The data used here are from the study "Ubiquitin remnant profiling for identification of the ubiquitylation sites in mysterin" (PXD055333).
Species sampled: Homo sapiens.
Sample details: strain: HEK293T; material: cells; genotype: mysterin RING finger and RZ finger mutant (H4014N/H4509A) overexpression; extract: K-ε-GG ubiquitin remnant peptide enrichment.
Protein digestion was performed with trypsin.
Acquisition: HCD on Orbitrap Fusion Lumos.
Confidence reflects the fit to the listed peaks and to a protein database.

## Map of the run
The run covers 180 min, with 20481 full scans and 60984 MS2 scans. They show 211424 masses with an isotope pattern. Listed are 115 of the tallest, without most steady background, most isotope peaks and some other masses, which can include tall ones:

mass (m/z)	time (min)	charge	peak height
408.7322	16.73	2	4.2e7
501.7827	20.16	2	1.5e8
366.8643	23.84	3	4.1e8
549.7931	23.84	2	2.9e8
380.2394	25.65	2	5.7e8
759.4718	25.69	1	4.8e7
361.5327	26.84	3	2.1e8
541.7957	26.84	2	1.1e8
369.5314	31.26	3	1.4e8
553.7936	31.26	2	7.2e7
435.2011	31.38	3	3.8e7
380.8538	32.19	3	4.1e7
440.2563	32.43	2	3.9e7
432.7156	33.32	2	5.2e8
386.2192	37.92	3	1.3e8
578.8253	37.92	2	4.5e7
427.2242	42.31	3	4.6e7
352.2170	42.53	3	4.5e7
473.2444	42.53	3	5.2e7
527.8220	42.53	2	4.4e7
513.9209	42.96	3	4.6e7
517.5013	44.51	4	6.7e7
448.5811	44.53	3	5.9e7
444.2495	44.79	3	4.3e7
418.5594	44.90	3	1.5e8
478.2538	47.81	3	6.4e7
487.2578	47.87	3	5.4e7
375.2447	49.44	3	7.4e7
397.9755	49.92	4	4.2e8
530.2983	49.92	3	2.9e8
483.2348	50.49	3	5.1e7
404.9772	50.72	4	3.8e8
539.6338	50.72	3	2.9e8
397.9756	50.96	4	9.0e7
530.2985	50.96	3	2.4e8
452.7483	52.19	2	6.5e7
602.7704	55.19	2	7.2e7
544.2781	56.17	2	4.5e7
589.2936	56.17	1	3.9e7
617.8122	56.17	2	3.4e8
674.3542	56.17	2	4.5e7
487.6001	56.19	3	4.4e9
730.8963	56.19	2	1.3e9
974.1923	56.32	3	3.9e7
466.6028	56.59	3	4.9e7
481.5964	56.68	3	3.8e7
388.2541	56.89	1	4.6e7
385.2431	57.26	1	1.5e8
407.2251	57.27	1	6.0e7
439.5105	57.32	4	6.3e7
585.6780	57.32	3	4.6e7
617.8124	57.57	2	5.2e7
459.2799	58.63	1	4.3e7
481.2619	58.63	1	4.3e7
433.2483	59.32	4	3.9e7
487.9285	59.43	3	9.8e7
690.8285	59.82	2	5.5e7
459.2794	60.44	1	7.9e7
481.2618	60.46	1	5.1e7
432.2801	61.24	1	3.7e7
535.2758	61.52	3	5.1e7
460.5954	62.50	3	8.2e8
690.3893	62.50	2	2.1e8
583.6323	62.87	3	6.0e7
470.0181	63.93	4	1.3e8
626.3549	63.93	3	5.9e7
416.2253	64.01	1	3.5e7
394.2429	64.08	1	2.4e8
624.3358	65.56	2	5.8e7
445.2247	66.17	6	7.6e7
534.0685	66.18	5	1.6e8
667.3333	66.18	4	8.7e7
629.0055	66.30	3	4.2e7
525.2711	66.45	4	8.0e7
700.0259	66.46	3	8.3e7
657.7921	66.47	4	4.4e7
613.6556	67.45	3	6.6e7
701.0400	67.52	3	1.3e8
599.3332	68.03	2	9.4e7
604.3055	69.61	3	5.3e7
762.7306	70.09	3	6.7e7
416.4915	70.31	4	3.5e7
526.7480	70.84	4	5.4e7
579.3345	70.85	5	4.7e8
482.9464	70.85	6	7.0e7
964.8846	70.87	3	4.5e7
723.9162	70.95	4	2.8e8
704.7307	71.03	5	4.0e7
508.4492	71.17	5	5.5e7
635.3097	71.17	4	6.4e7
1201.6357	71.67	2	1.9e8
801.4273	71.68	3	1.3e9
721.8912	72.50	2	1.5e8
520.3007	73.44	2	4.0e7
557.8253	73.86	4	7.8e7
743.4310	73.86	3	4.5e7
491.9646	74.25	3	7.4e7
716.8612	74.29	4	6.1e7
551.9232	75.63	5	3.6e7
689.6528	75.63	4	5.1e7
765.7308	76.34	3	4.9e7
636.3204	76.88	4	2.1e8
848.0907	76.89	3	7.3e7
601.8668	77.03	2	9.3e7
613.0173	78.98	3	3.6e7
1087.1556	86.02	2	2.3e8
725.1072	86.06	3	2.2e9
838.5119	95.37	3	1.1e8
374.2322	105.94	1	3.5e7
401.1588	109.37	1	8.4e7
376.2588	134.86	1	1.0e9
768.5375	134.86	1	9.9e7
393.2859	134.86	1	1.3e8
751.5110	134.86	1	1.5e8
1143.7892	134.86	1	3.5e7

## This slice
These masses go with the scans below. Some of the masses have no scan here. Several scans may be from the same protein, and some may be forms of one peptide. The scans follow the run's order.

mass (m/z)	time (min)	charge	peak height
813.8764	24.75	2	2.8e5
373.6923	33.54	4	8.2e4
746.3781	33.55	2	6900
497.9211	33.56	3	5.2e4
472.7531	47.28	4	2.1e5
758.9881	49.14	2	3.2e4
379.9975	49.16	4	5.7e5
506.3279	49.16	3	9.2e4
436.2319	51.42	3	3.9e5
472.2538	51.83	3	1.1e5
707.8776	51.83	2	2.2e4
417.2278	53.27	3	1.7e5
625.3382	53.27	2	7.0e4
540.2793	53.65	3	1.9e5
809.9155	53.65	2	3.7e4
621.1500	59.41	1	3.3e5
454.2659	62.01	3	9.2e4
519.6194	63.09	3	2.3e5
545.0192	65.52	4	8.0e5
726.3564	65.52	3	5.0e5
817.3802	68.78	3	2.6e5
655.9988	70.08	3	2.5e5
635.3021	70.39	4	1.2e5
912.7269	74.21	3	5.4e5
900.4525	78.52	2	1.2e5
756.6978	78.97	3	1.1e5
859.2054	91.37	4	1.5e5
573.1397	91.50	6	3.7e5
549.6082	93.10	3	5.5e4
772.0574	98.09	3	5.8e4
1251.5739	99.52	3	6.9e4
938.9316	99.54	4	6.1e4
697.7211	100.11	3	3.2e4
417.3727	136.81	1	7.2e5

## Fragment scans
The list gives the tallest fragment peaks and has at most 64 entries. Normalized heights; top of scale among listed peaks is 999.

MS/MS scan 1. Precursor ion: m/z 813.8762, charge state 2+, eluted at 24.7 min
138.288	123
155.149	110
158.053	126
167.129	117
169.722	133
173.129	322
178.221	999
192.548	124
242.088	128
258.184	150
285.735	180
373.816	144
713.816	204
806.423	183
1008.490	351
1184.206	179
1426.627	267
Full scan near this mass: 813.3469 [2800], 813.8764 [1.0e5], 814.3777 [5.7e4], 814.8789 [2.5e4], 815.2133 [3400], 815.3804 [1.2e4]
Identified fragments: 806.423 (y_6+) | 1008.490 (y_8+ +SD) | 1426.627 (y_12+) | 713.816 (y_12++) | 173.129 (a_2+)
Best candidate: SLSDSESDDSKSK[+114.0429]K
Estimated confidence: 0.30
Lower-ranked matches: SLSDSESDDSK[+114.0429]SKK (prob. 0.20); SLSDSESDDSKSKK[+114.0429] (prob. 0.10)
Positional isomers that this scan does not fully resolve.
From: Chromobox protein homolog 3 (CBX3, Q13185), if the peptide is right

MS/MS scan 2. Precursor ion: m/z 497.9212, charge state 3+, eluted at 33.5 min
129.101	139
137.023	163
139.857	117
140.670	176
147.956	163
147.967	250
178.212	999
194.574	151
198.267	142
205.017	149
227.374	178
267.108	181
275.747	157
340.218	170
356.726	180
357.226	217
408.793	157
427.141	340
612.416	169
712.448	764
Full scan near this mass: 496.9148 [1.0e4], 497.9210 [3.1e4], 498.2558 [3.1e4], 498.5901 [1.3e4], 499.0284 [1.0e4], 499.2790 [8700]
Identified fragments: 712.448 (y_5+) | 356.726 (y_5++) | 267.108 (b_2+ +EH) | 427.141 (b_3+ +C[+57.0215])
Best candidate: EHC[+57.0215]PAGQPVK[+114.0429]VR
Estimated confidence: 0.90
From: Pre-mRNA-processing-splicing factor 8 (PRPF8, Q6P2Q9)

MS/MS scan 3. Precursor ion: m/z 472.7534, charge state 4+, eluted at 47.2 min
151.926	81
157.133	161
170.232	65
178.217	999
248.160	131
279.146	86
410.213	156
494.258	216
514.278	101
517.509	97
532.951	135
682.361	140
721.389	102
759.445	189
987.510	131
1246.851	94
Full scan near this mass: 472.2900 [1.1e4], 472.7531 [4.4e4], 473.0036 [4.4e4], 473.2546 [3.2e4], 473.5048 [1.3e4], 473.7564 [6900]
Identified fragments: 248.160 (y_2+ +TK) | 682.361 (y_6+) | 410.213 (y_7++ +H) | 987.510 (y_9+ +PA) | 494.258 (y_9++)
Best candidate: YK[+114.0429]PGKGGVPAHMFGVTK
Estimated confidence: 0.45
Lower-ranked matches: YKPGK[+114.0429]GGVPAHMFGVTK (prob. 0.45)
Positional isomers that this scan does not fully resolve.
From: Protein ecdysoneless homolog (ECD, O95905)

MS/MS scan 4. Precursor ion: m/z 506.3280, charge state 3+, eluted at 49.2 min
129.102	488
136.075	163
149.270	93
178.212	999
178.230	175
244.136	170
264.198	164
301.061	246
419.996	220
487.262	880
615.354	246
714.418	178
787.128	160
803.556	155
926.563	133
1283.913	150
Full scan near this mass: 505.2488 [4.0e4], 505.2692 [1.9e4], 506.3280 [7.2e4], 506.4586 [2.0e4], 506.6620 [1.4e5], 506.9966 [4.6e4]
Identified fragments: 487.262 (y_5+) | 244.136 (y_5++) | 615.354 (y_6+ +K) | 714.418 (y_7+ +V) | 926.563 (y_9+ +VL) | 803.556 (b_7+)
Best candidate: KIHLVVLVKPSGAR
Estimated confidence: 0.90
From: Coxsackievirus and adenovirus receptor (CXADR, P78310)

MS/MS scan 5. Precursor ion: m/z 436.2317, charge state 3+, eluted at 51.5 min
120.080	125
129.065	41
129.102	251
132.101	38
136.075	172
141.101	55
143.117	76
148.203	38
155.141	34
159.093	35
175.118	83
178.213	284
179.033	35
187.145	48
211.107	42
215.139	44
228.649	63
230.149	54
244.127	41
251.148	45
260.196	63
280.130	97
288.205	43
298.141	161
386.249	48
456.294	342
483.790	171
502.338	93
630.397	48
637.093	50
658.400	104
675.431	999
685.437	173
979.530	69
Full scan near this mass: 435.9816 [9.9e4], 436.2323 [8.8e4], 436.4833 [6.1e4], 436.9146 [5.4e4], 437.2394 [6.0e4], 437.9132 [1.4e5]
Identified fragments: none
Best candidate: unknown

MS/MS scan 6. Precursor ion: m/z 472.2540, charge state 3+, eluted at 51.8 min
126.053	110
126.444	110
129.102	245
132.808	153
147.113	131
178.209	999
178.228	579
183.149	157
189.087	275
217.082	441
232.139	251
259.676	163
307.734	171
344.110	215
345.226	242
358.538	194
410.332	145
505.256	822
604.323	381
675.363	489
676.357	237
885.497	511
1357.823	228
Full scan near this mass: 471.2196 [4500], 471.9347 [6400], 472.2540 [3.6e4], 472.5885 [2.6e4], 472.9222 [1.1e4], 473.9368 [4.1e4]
Identified fragments: 232.139 (y_2+ +GR) | 345.226 (y_3+ +L) | 505.256 (y_4+ +C[+57.0215]) | 604.323 (y_5+ +V) | 675.363 (y_6+ +A) | 885.497 (y_8+ +PL) | 217.082 (b_2+ +SE) | 189.087 (a_2+)
Best candidate: SEAK[+114.0429]PLAVC[+57.0215]LGR
Estimated confidence: 0.99
From: Threonylcarbamoyl-AMP synthase (YRDC, Q86U90)

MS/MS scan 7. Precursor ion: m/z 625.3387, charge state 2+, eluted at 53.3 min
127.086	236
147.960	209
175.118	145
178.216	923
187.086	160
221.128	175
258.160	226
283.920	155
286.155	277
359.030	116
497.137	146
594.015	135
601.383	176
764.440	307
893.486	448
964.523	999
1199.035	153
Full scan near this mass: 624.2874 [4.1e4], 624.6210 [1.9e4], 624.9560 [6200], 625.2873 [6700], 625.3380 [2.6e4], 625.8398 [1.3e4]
Identified fragments: 175.118 (y_1+ +R) | 601.383 (y_4+ +ALK[+114.0429]) | 764.440 (y_5+ +Y) | 893.486 (y_6+ +E) | 964.523 (y_7+ +A) | 286.155 (b_2+ +VW) | 258.160 (a_2+)
Best candidate: VWAEYALK[+114.0429]R
Estimated confidence: 0.99
From: Pre-mRNA-processing-splicing factor 8 (PRPF8, Q6P2Q9)

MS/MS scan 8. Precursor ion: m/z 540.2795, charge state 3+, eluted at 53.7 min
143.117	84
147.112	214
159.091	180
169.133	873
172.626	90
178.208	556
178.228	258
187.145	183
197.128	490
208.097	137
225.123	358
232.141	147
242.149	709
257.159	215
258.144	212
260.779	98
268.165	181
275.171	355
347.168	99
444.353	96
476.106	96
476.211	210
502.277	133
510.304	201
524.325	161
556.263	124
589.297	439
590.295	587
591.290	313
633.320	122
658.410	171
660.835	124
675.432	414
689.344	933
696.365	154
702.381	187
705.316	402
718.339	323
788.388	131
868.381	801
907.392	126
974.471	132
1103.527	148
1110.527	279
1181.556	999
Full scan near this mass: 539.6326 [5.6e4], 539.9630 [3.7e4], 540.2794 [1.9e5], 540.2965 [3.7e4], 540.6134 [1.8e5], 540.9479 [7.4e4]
Identified fragments: 147.112 (y_1+ +K) | 275.171 (y_2+ +Q) | 590.295 (y_4+ +WE) | 705.316 (y_5+ +D) | 868.381 (y_6+ +Y) | 1110.527 (y_7+ +K[+114.0429]) | 1181.556 (y_8+ +A) | 591.290 (y_8++) | 689.344 (y_10++ +PV) | 242.149 (b_2+ +IQ) | 257.159 (y_2-H2O+) | 258.144 (y_2-NH3+) | 225.123 (b_2-NH3+) | 169.133 (internal PV-CO) | 197.128 (internal PV) | 268.165 (internal PVA) | 510.304 (internal PVAK[+114.0429]) | 788.388 (internal PVAK[+114.0429]YD) | 159.091 (immonium W)
Best candidate: IQPVAK[+114.0429]YDWEQK
Estimated confidence: 0.99
From: Enhancer of mRNA-decapping protein 4 (EDC4, Q6P2E9)

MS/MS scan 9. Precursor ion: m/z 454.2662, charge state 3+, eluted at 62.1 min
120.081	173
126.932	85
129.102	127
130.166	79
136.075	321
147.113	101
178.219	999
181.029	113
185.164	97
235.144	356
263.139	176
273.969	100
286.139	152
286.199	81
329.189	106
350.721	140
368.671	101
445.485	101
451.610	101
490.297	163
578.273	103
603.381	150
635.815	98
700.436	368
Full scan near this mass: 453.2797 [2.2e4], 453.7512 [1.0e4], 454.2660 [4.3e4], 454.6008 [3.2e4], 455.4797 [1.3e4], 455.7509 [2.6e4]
Identified fragments: 147.113 (y_1+ +K) | 490.297 (y_3+ +K[+114.0429]T) | 603.381 (y_4+ +L) | 700.436 (y_5+ +P) | 350.721 (y_5++) | 263.139 (b_2+ +VY) | 129.102 (y_1-H2O+) | 235.144 (a_2+) | 286.139 (internal LGD) | 136.075 (immonium Y)
Best candidate: VYLGDIPLK[+114.0429]TK
Estimated confidence: 0.98
From: Proteasome adapter and scaffold protein ECM29 (ECPAS, Q5VYK3)

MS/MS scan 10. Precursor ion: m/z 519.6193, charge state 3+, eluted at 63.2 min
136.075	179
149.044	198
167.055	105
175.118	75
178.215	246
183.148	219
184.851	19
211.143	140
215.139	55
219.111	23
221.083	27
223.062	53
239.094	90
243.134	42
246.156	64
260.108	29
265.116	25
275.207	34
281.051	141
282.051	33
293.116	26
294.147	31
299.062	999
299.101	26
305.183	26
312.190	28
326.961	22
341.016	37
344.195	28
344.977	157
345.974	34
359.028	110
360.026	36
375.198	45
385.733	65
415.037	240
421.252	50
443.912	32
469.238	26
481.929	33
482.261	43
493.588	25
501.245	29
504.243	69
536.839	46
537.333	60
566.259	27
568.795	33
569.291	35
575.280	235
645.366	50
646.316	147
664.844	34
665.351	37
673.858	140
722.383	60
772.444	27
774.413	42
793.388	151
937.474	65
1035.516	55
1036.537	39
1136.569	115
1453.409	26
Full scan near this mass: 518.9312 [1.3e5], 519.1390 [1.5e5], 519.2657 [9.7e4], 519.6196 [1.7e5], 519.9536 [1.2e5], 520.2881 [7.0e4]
Identified fragments: 175.118 (y_1+ +R) | 246.156 (y_2+ +A) | 375.198 (y_3+ +E) | 504.243 (y_4+ +E) | 575.280 (y_5+ +A) | 646.316 (y_6+ +A) | 793.388 (y_7+ +F) | 1035.516 (y_8+ +K[+114.0429]) | 1136.569 (y_9+ +T) | 568.795 (y_9++) | 673.858 (y_11++ +PI) | 722.383 (y_12++ +P) | 211.143 (b_2+ +LP) | 664.844 (y_11-H2O++) | 665.351 (y_11-NH3++) | 183.148 (a_2+) | 312.190 (internal PIT)
Best candidate: LPPITK[+114.0429]FAAEEAR
Estimated confidence: 0.99
From: WD repeat-containing protein 36 (WDR36, Q8NI36)

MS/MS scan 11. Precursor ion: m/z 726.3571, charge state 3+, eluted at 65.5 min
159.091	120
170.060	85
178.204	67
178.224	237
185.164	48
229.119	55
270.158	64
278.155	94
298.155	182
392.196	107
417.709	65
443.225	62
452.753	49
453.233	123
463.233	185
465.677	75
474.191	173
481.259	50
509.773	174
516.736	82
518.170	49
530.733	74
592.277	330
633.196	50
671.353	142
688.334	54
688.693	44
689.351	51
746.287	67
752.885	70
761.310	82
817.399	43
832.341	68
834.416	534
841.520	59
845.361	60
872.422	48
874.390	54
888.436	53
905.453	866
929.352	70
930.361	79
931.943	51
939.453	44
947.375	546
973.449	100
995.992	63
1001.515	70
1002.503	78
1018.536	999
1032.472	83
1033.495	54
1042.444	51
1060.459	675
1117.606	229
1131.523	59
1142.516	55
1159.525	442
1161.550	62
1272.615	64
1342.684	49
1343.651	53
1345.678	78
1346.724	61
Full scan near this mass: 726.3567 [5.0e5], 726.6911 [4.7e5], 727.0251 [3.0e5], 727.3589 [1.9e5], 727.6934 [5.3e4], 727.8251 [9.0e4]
Identified fragments: 278.155 (y_2+ +MK) | 392.196 (y_3+ +N) | 463.233 (y_4+ +A) | 592.277 (y_5+ +E) | 834.416 (y_6+ +K[+114.0429]) | 417.709 (y_6++) | 905.453 (y_7+ +A) | 453.233 (y_7++) | 1018.536 (y_8+ +L) | 509.773 (y_8++) | 1117.606 (y_9+ +V) | 931.943 (y_16++) | 995.992 (y_17++ +K) | 761.310 (b_6+) | 832.341 (b_7+ +A) | 947.375 (b_8+ +D) | 474.191 (b_8++) | 1060.459 (b_9+ +L) | 530.733 (b_9++) | 1159.525 (b_10+ +V) | 1272.615 (b_11+ +L) | 1343.651 (b_12+ +A) | 1001.515 (y_8-NH3+) | 298.155 (b_2-NH3+) | 465.677 (b_8-NH3++) | 1042.444 (b_9-H2O+) | 229.119 (internal DL) | 443.225 (internal AK[+114.0429]E) | 159.091 (immonium W)
Best candidate: WKDSDEADLVLAK[+114.0429]EANMK
Estimated confidence: 0.99
From: Chromobox protein homolog 3 (CBX3, Q13185)

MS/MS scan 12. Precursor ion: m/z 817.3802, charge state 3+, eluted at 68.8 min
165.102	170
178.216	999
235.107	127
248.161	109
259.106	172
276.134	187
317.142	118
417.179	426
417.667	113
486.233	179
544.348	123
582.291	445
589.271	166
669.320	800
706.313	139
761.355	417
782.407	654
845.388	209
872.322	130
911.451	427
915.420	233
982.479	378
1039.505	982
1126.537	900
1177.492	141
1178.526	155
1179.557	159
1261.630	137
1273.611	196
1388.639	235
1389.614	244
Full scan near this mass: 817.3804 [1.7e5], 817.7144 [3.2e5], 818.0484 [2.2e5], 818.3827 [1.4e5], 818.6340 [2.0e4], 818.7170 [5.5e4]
Identified fragments: 248.161 (y_2+ +TK) | 582.291 (y_5+ +GNY) | 669.320 (y_6+ +S) | 782.407 (y_7+ +I) | 911.451 (y_8+ +E) | 982.479 (y_9+ +A) | 1039.505 (y_10+ +G) | 1126.537 (y_11+ +S) | 1273.611 (y_12+ +F) | 1388.639 (y_13+ +D) | 845.388 (y_16++ +PGF) | 276.134 (b_2+ +FQ) | 761.355 (b_5+ +K[+114.0429]EN) | 915.420 (b_7+ +PG) | 589.271 (b_9++ +FD) | 706.313 (b_11++ +FS) | 259.106 (b_2-NH3+) | 235.107 (internal FS) | 417.179 (internal PGFD) | 486.233 (internal K[+114.0429]EN)
Best candidate: FQK[+114.0429]ENPGFDFSGAEISGNYTK
Estimated confidence: 0.99
From: NudC domain-containing protein 2 (NUDCD2, Q8WVJ2)

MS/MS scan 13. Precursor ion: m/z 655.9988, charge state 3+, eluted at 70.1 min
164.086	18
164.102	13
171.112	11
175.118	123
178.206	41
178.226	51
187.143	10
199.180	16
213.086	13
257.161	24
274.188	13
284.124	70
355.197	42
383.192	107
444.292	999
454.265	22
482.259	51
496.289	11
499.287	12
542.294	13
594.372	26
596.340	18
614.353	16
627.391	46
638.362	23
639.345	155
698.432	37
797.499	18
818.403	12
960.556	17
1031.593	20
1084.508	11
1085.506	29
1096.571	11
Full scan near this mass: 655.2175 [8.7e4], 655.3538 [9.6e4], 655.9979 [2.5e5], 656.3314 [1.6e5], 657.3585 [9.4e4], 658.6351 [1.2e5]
Identified fragments: 175.118 (y_1+ +R) | 627.391 (y_4+ +PLK[+114.0429]) | 698.432 (y_5+ +A) | 797.499 (y_6+ +V) | 960.556 (y_7+ +Y) | 1031.593 (y_8+ +A) | 257.161 (y_3-NH3++)
Best candidate: YDPATNSWAYVAPLK[+114.0429]R
Estimated confidence: 0.90
From: Kelch-like protein 22 (KLHL22, Q53GT1)

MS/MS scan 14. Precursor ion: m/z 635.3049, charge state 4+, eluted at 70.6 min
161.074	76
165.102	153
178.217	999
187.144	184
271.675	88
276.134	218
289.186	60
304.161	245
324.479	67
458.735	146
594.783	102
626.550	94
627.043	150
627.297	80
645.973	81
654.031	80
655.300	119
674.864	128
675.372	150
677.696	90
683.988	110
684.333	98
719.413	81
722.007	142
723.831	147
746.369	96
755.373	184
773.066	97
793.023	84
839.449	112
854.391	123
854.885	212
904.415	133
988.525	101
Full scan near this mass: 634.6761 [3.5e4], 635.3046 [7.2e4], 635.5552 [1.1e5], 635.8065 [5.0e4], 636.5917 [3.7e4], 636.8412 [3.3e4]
Identified fragments: 304.161 (y_2+ +ER) | 458.735 (y_8++) | 655.300 (y_11++ +MFD) | 723.831 (y_12++ +H) | 854.391 (y_14++ +NF) | 722.007 (y_17+++ +DK[+114.0429]V) | 276.134 (b_2+ +FQ) | 854.885 (y_14++ iso1)
Best candidate: FQVDK[+114.0429]VNFHMFDVGGQRDER
Estimated confidence: 0.90
From: Guanine nucleotide-binding protein G(s) subunit alpha isoforms short (GNAS, P63092) (or a close relative)

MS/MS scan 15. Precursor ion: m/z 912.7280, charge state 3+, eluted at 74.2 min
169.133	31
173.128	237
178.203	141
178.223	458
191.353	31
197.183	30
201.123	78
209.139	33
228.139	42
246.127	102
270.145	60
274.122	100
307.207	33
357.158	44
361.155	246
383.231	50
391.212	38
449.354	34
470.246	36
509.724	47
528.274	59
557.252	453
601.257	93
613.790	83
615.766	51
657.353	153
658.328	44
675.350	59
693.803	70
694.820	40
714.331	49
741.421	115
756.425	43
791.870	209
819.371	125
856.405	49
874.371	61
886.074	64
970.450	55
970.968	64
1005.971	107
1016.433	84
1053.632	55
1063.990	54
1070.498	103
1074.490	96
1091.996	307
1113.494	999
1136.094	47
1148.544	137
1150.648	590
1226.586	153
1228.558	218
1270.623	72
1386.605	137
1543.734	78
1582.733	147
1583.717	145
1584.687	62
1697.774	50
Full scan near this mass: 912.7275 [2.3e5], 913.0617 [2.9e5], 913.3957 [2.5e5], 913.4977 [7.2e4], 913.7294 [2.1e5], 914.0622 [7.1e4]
Identified fragments: none
Best candidate: not identified

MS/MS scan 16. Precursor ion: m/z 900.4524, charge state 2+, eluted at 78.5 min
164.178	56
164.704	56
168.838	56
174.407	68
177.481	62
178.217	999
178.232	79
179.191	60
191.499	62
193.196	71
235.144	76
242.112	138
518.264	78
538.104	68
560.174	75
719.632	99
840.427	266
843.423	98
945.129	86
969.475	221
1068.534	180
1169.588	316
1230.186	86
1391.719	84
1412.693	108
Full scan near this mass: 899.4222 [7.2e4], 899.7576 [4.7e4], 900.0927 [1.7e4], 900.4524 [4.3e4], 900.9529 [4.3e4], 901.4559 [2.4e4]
Identified fragments: 840.427 (y_6+) | 969.475 (y_7+ +E) | 1068.534 (y_8+ +V) | 1169.588 (y_9+ +T) | 242.112 (b_3+ +[+42.0106]-AAG)
Best candidate: [+42.0106]-AAGFK[+114.0429]TVEPLEYYR
Estimated confidence: 0.90
From: Exosome complex component RRP43 (EXOSC8, Q96B26)

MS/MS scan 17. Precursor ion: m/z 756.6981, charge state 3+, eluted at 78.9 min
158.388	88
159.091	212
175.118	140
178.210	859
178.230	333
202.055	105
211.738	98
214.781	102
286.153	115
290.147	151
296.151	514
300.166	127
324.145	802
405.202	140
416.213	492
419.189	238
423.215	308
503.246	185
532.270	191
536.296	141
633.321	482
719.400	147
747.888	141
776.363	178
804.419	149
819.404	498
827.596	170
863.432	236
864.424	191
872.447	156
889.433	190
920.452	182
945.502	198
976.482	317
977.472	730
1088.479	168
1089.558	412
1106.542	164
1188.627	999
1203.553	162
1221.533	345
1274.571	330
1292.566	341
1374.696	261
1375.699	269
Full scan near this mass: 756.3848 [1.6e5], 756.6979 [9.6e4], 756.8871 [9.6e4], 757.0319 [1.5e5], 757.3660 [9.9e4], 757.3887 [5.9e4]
Identified fragments: 175.118 (y_1+ +R) | 290.147 (y_2+ +D) | 419.189 (y_3+ +E) | 532.270 (y_4+ +L) | 633.321 (y_5+ +T) | 819.404 (y_6+ +W) | 920.452 (y_7+ +T) | 977.472 (y_8+ +G) | 1221.533 (y_10+ +DE) | 1292.566 (y_11+ +A) | 300.166 (b_2+ +GK[+114.0429]) | 863.432 (b_7+) | 1088.479 (y_9-H2O+) | 423.215 (b_7-H2O++) | 1274.571 (b_11-NH3+) | 159.091 (immonium W)
Best candidate: GK[+114.0429]LFDSTIADEGTWTLEDR
Estimated confidence: 0.99
From: NudC domain-containing protein 2 (NUDCD2, Q8WVJ2)

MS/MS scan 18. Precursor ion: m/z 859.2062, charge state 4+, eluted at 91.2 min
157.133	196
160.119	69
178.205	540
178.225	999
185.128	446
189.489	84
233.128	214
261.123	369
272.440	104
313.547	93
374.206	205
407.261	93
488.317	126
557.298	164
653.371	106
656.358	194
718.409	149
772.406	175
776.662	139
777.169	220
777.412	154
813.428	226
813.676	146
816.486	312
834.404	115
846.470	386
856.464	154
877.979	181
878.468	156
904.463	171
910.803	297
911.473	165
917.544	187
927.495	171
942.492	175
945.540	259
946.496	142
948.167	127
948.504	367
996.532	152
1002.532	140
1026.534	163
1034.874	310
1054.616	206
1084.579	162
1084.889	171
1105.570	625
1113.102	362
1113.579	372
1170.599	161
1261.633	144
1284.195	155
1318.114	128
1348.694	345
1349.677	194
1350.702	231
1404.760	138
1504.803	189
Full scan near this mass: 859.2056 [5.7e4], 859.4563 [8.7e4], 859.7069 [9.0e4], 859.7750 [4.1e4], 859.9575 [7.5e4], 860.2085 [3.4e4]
Identified fragments: 407.261 (y_3+ +FIK) | 816.486 (y_7+) | 917.544 (y_8+ +T) | 1054.616 (y_9+ +H) | 1504.803 (y_12+ +TWY) | 877.979 (y_14++ +HL) | 927.495 (y_15++ +V) | 1113.102 (y_18++ +PHH) | 948.167 (y_23+++) | 1002.532 (y_24+++ +Y) | 1034.874 (y_25+++ +P) | 185.128 (b_2+ +IA) | 1349.677 (b_22-NH3++) | 157.133 (a_2+) | 374.206 (internal PYL) | 948.504 (y_23+++ iso1)
Best candidate: IAFPYLYNNLPHHVHLTWYHTPNVVFIK
Estimated confidence: 0.90
From: Pre-mRNA-processing-splicing factor 8 (PRPF8, Q6P2Q9)

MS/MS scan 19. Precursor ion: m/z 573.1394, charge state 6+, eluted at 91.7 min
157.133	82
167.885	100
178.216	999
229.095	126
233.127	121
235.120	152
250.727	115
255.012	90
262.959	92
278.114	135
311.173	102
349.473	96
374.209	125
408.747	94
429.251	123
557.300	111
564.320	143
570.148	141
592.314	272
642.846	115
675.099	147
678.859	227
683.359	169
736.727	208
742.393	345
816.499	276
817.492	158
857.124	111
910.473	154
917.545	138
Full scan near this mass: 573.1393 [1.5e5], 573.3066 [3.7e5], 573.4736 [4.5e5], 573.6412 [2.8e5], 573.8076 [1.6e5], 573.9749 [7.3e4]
Identified fragments: 816.499 (y_7+) | 408.747 (y_7++) | 917.545 (y_8+ +T) | 742.393 (y_18+++) | 910.473 (y_22+++) | 429.251 (b_4+) | 592.314 (b_5+ +Y) | 157.133 (a_2+) | 564.320 (a_5+) | 570.148 (p-H2O^6) | 311.173 (internal PNV) | 374.209 (internal PYL)
Best candidate: IAFPYLYNNLPHHVHLTWYHTPNVVFIK
Estimated confidence: 0.60
From: Pre-mRNA-processing-splicing factor 8 (PRPF8, Q6P2Q9), if the peptide is right

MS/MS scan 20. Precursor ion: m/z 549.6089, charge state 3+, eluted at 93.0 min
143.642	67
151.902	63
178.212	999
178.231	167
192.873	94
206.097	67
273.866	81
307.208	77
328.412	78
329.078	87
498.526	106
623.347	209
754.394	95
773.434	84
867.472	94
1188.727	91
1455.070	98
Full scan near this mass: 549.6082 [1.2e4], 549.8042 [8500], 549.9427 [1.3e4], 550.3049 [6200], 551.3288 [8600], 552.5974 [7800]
Identified fragments: 623.347 (y_4+) | 754.394 (y_5+ +M) | 867.472 (y_6+ +L)
Best candidate: MMEFLQLMSK[+114.0429]FK
Estimated confidence: 0.75
Lower-ranked matches: MMEFLQLMSKFK[+114.0429] (prob. 0.10)
Positional isomers that this scan does not fully resolve.
From: Ubiquitin-associated protein 1 (UBAP1, Q9NZ09)

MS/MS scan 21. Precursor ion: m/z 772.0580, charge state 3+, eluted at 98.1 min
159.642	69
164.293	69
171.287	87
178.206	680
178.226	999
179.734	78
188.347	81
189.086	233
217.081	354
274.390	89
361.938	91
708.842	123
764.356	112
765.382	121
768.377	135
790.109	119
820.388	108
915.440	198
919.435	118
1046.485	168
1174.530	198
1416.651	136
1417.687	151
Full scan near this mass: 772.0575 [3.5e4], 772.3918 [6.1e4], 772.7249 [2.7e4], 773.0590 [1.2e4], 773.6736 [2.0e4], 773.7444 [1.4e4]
Identified fragments: 768.377 (y_6+) | 915.440 (y_7+ +F) | 1046.485 (y_8+ +M) | 1174.530 (y_9+ +Q) | 1416.651 (y_10+ +K[+114.0429]) | 708.842 (y_10++) | 765.382 (y_11++ +I) | 217.081 (b_2+ +SE) | 189.086 (a_2+)
Best candidate: SEIDLVQIK[+114.0429]QMFAQMYQK
Estimated confidence: 0.90
From: Annexin A7 (ANXA7, P20073)

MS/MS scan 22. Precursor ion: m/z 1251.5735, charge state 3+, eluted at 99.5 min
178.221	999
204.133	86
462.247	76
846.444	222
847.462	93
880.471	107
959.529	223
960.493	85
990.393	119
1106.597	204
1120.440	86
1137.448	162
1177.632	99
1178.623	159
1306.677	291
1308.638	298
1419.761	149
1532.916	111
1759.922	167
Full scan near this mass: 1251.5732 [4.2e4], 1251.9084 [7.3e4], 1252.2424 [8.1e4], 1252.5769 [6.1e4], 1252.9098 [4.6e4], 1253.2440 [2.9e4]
Identified fragments: 204.133 (y_2+ +GK) | 846.444 (y_7+) | 959.529 (y_8+ +L) | 1106.597 (y_9+ +F) | 1177.632 (y_10+ +A) | 1306.677 (y_11+ +E) | 1419.761 (y_12+ +I) | 1308.638 (y_22++) | 1137.448 (b_10+) | 990.393 (b_9-H2O+)
Best candidate: GFTDADNTWEPEENLDC[+57.0215]PELIEAFLNSQK[+114.0429]AGK
Estimated confidence: 0.90
From: Chromobox protein homolog 3 (CBX3, Q13185)

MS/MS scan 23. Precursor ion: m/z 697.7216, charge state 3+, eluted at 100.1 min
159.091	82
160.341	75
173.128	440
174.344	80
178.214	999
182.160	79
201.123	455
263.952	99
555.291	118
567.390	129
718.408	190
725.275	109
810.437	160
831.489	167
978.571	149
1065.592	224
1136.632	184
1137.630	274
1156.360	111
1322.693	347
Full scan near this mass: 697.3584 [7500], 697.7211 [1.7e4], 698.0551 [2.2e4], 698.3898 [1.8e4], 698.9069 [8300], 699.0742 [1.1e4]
Identified fragments: 718.408 (y_5+) | 831.489 (y_6+ +L) | 978.571 (y_7+ +F) | 1065.592 (y_8+ +S) | 1136.632 (y_9+ +A) | 1322.693 (y_10+ +W) | 810.437 (y_13++ +SPL) | 201.123 (b_2+ +SL) | 173.128 (a_2+) | 555.291 (internal PLWAS) | 159.091 (immonium W)
Best candidate: SLVTASPLWASFLESLK[+114.0429]K
Estimated confidence: 0.85
From: Protein ecdysoneless homolog (ECD, O95905)

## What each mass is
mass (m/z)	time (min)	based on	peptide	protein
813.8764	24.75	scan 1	SLSDSESDDSKSK[+114.0429]K (only a guess)	CBX3, if the peptide is right
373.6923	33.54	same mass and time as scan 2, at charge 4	EHC[+57.0215]PAGQPVK[+114.0429]VR	PRPF8
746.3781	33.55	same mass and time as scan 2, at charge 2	EHC[+57.0215]PAGQPVK[+114.0429]VR	PRPF8
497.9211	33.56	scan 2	EHC[+57.0215]PAGQPVK[+114.0429]VR	PRPF8
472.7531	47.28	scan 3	YK[+114.0429]PGKGGVPAHMFGVTK (site uncertain)	ECD
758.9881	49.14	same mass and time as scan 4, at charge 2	KIHLVVLVKPSGAR	CXADR
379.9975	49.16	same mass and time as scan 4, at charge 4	KIHLVVLVKPSGAR	CXADR
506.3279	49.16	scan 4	KIHLVVLVKPSGAR	CXADR
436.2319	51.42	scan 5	unlabelled	-
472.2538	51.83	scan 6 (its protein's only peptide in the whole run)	SEAK[+114.0429]PLAVC[+57.0215]LGR	YRDC (rests on one peptide)
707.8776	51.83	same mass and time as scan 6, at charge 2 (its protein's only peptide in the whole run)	SEAK[+114.0429]PLAVC[+57.0215]LGR	YRDC (rests on one peptide)
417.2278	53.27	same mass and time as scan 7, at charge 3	VWAEYALK[+114.0429]R	PRPF8
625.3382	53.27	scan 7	VWAEYALK[+114.0429]R	PRPF8
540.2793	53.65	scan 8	IQPVAK[+114.0429]YDWEQK	EDC4
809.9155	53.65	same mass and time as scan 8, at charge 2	IQPVAK[+114.0429]YDWEQK	EDC4
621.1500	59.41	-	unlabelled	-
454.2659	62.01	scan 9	VYLGDIPLK[+114.0429]TK	ECPAS
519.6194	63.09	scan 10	LPPITK[+114.0429]FAAEEAR	WDR36
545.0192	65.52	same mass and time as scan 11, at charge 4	WKDSDEADLVLAK[+114.0429]EANMK	CBX3
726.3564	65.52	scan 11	WKDSDEADLVLAK[+114.0429]EANMK	CBX3
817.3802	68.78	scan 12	FQK[+114.0429]ENPGFDFSGAEISGNYTK	NUDCD2
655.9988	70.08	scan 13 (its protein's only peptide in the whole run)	YDPATNSWAYVAPLK[+114.0429]R	KLHL22 (rests on one peptide)
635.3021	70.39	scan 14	FQVDK[+114.0429]VNFHMFDVGGQRDER	GNAS (or a close relative)
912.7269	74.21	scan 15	unlabelled	-
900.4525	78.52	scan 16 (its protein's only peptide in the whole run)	[+42.0106]-AAGFK[+114.0429]TVEPLEYYR	EXOSC8 (rests on one peptide)
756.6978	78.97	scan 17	GK[+114.0429]LFDSTIADEGTWTLEDR	NUDCD2
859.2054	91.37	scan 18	IAFPYLYNNLPHHVHLTWYHTPNVVFIK	PRPF8
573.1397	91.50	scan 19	IAFPYLYNNLPHHVHLTWYHTPNVVFIK (uncertain)	PRPF8, if the peptide is right
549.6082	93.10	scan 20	MMEFLQLMSK[+114.0429]FK (site uncertain)	UBAP1
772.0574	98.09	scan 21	SEIDLVQIK[+114.0429]QMFAQMYQK	ANXA7
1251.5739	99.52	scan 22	GFTDADNTWEPEENLDC[+57.0215]PELIEAFLNSQK[+114.0429]AGK	CBX3
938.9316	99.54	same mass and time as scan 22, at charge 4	GFTDADNTWEPEENLDC[+57.0215]PELIEAFLNSQK[+114.0429]AGK	CBX3
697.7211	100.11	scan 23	SLVTASPLWASFLESLK[+114.0429]K	ECD
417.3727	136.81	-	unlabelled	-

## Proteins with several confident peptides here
- Scans 2, 7 and 18: 3 peptides of Pre-mRNA-processing-splicing factor 8 (PRPF8, Q6P2Q9). These scans cover residues 314-341, 433-444 and 1385-1393 of its 2335 residues. Scan 19 may belong here too.
- Scans 3 and 23: 2 peptides of Protein ecdysoneless homolog (ECD, O95905). These scans cover residues 64-80 and 325-342 of its 644 residues.
- Scans 11 and 22: 2 peptides of Chromobox protein homolog 3 (CBX3, Q13185). These scans cover residues 53-84 and 142-159 of its 183 residues. Scan 1 may belong here too.
- Scans 12 and 17: 2 peptides of NudC domain-containing protein 2 (NUDCD2, Q8WVJ2). These scans cover residues 64-82 and 127-147 of its 157 residues.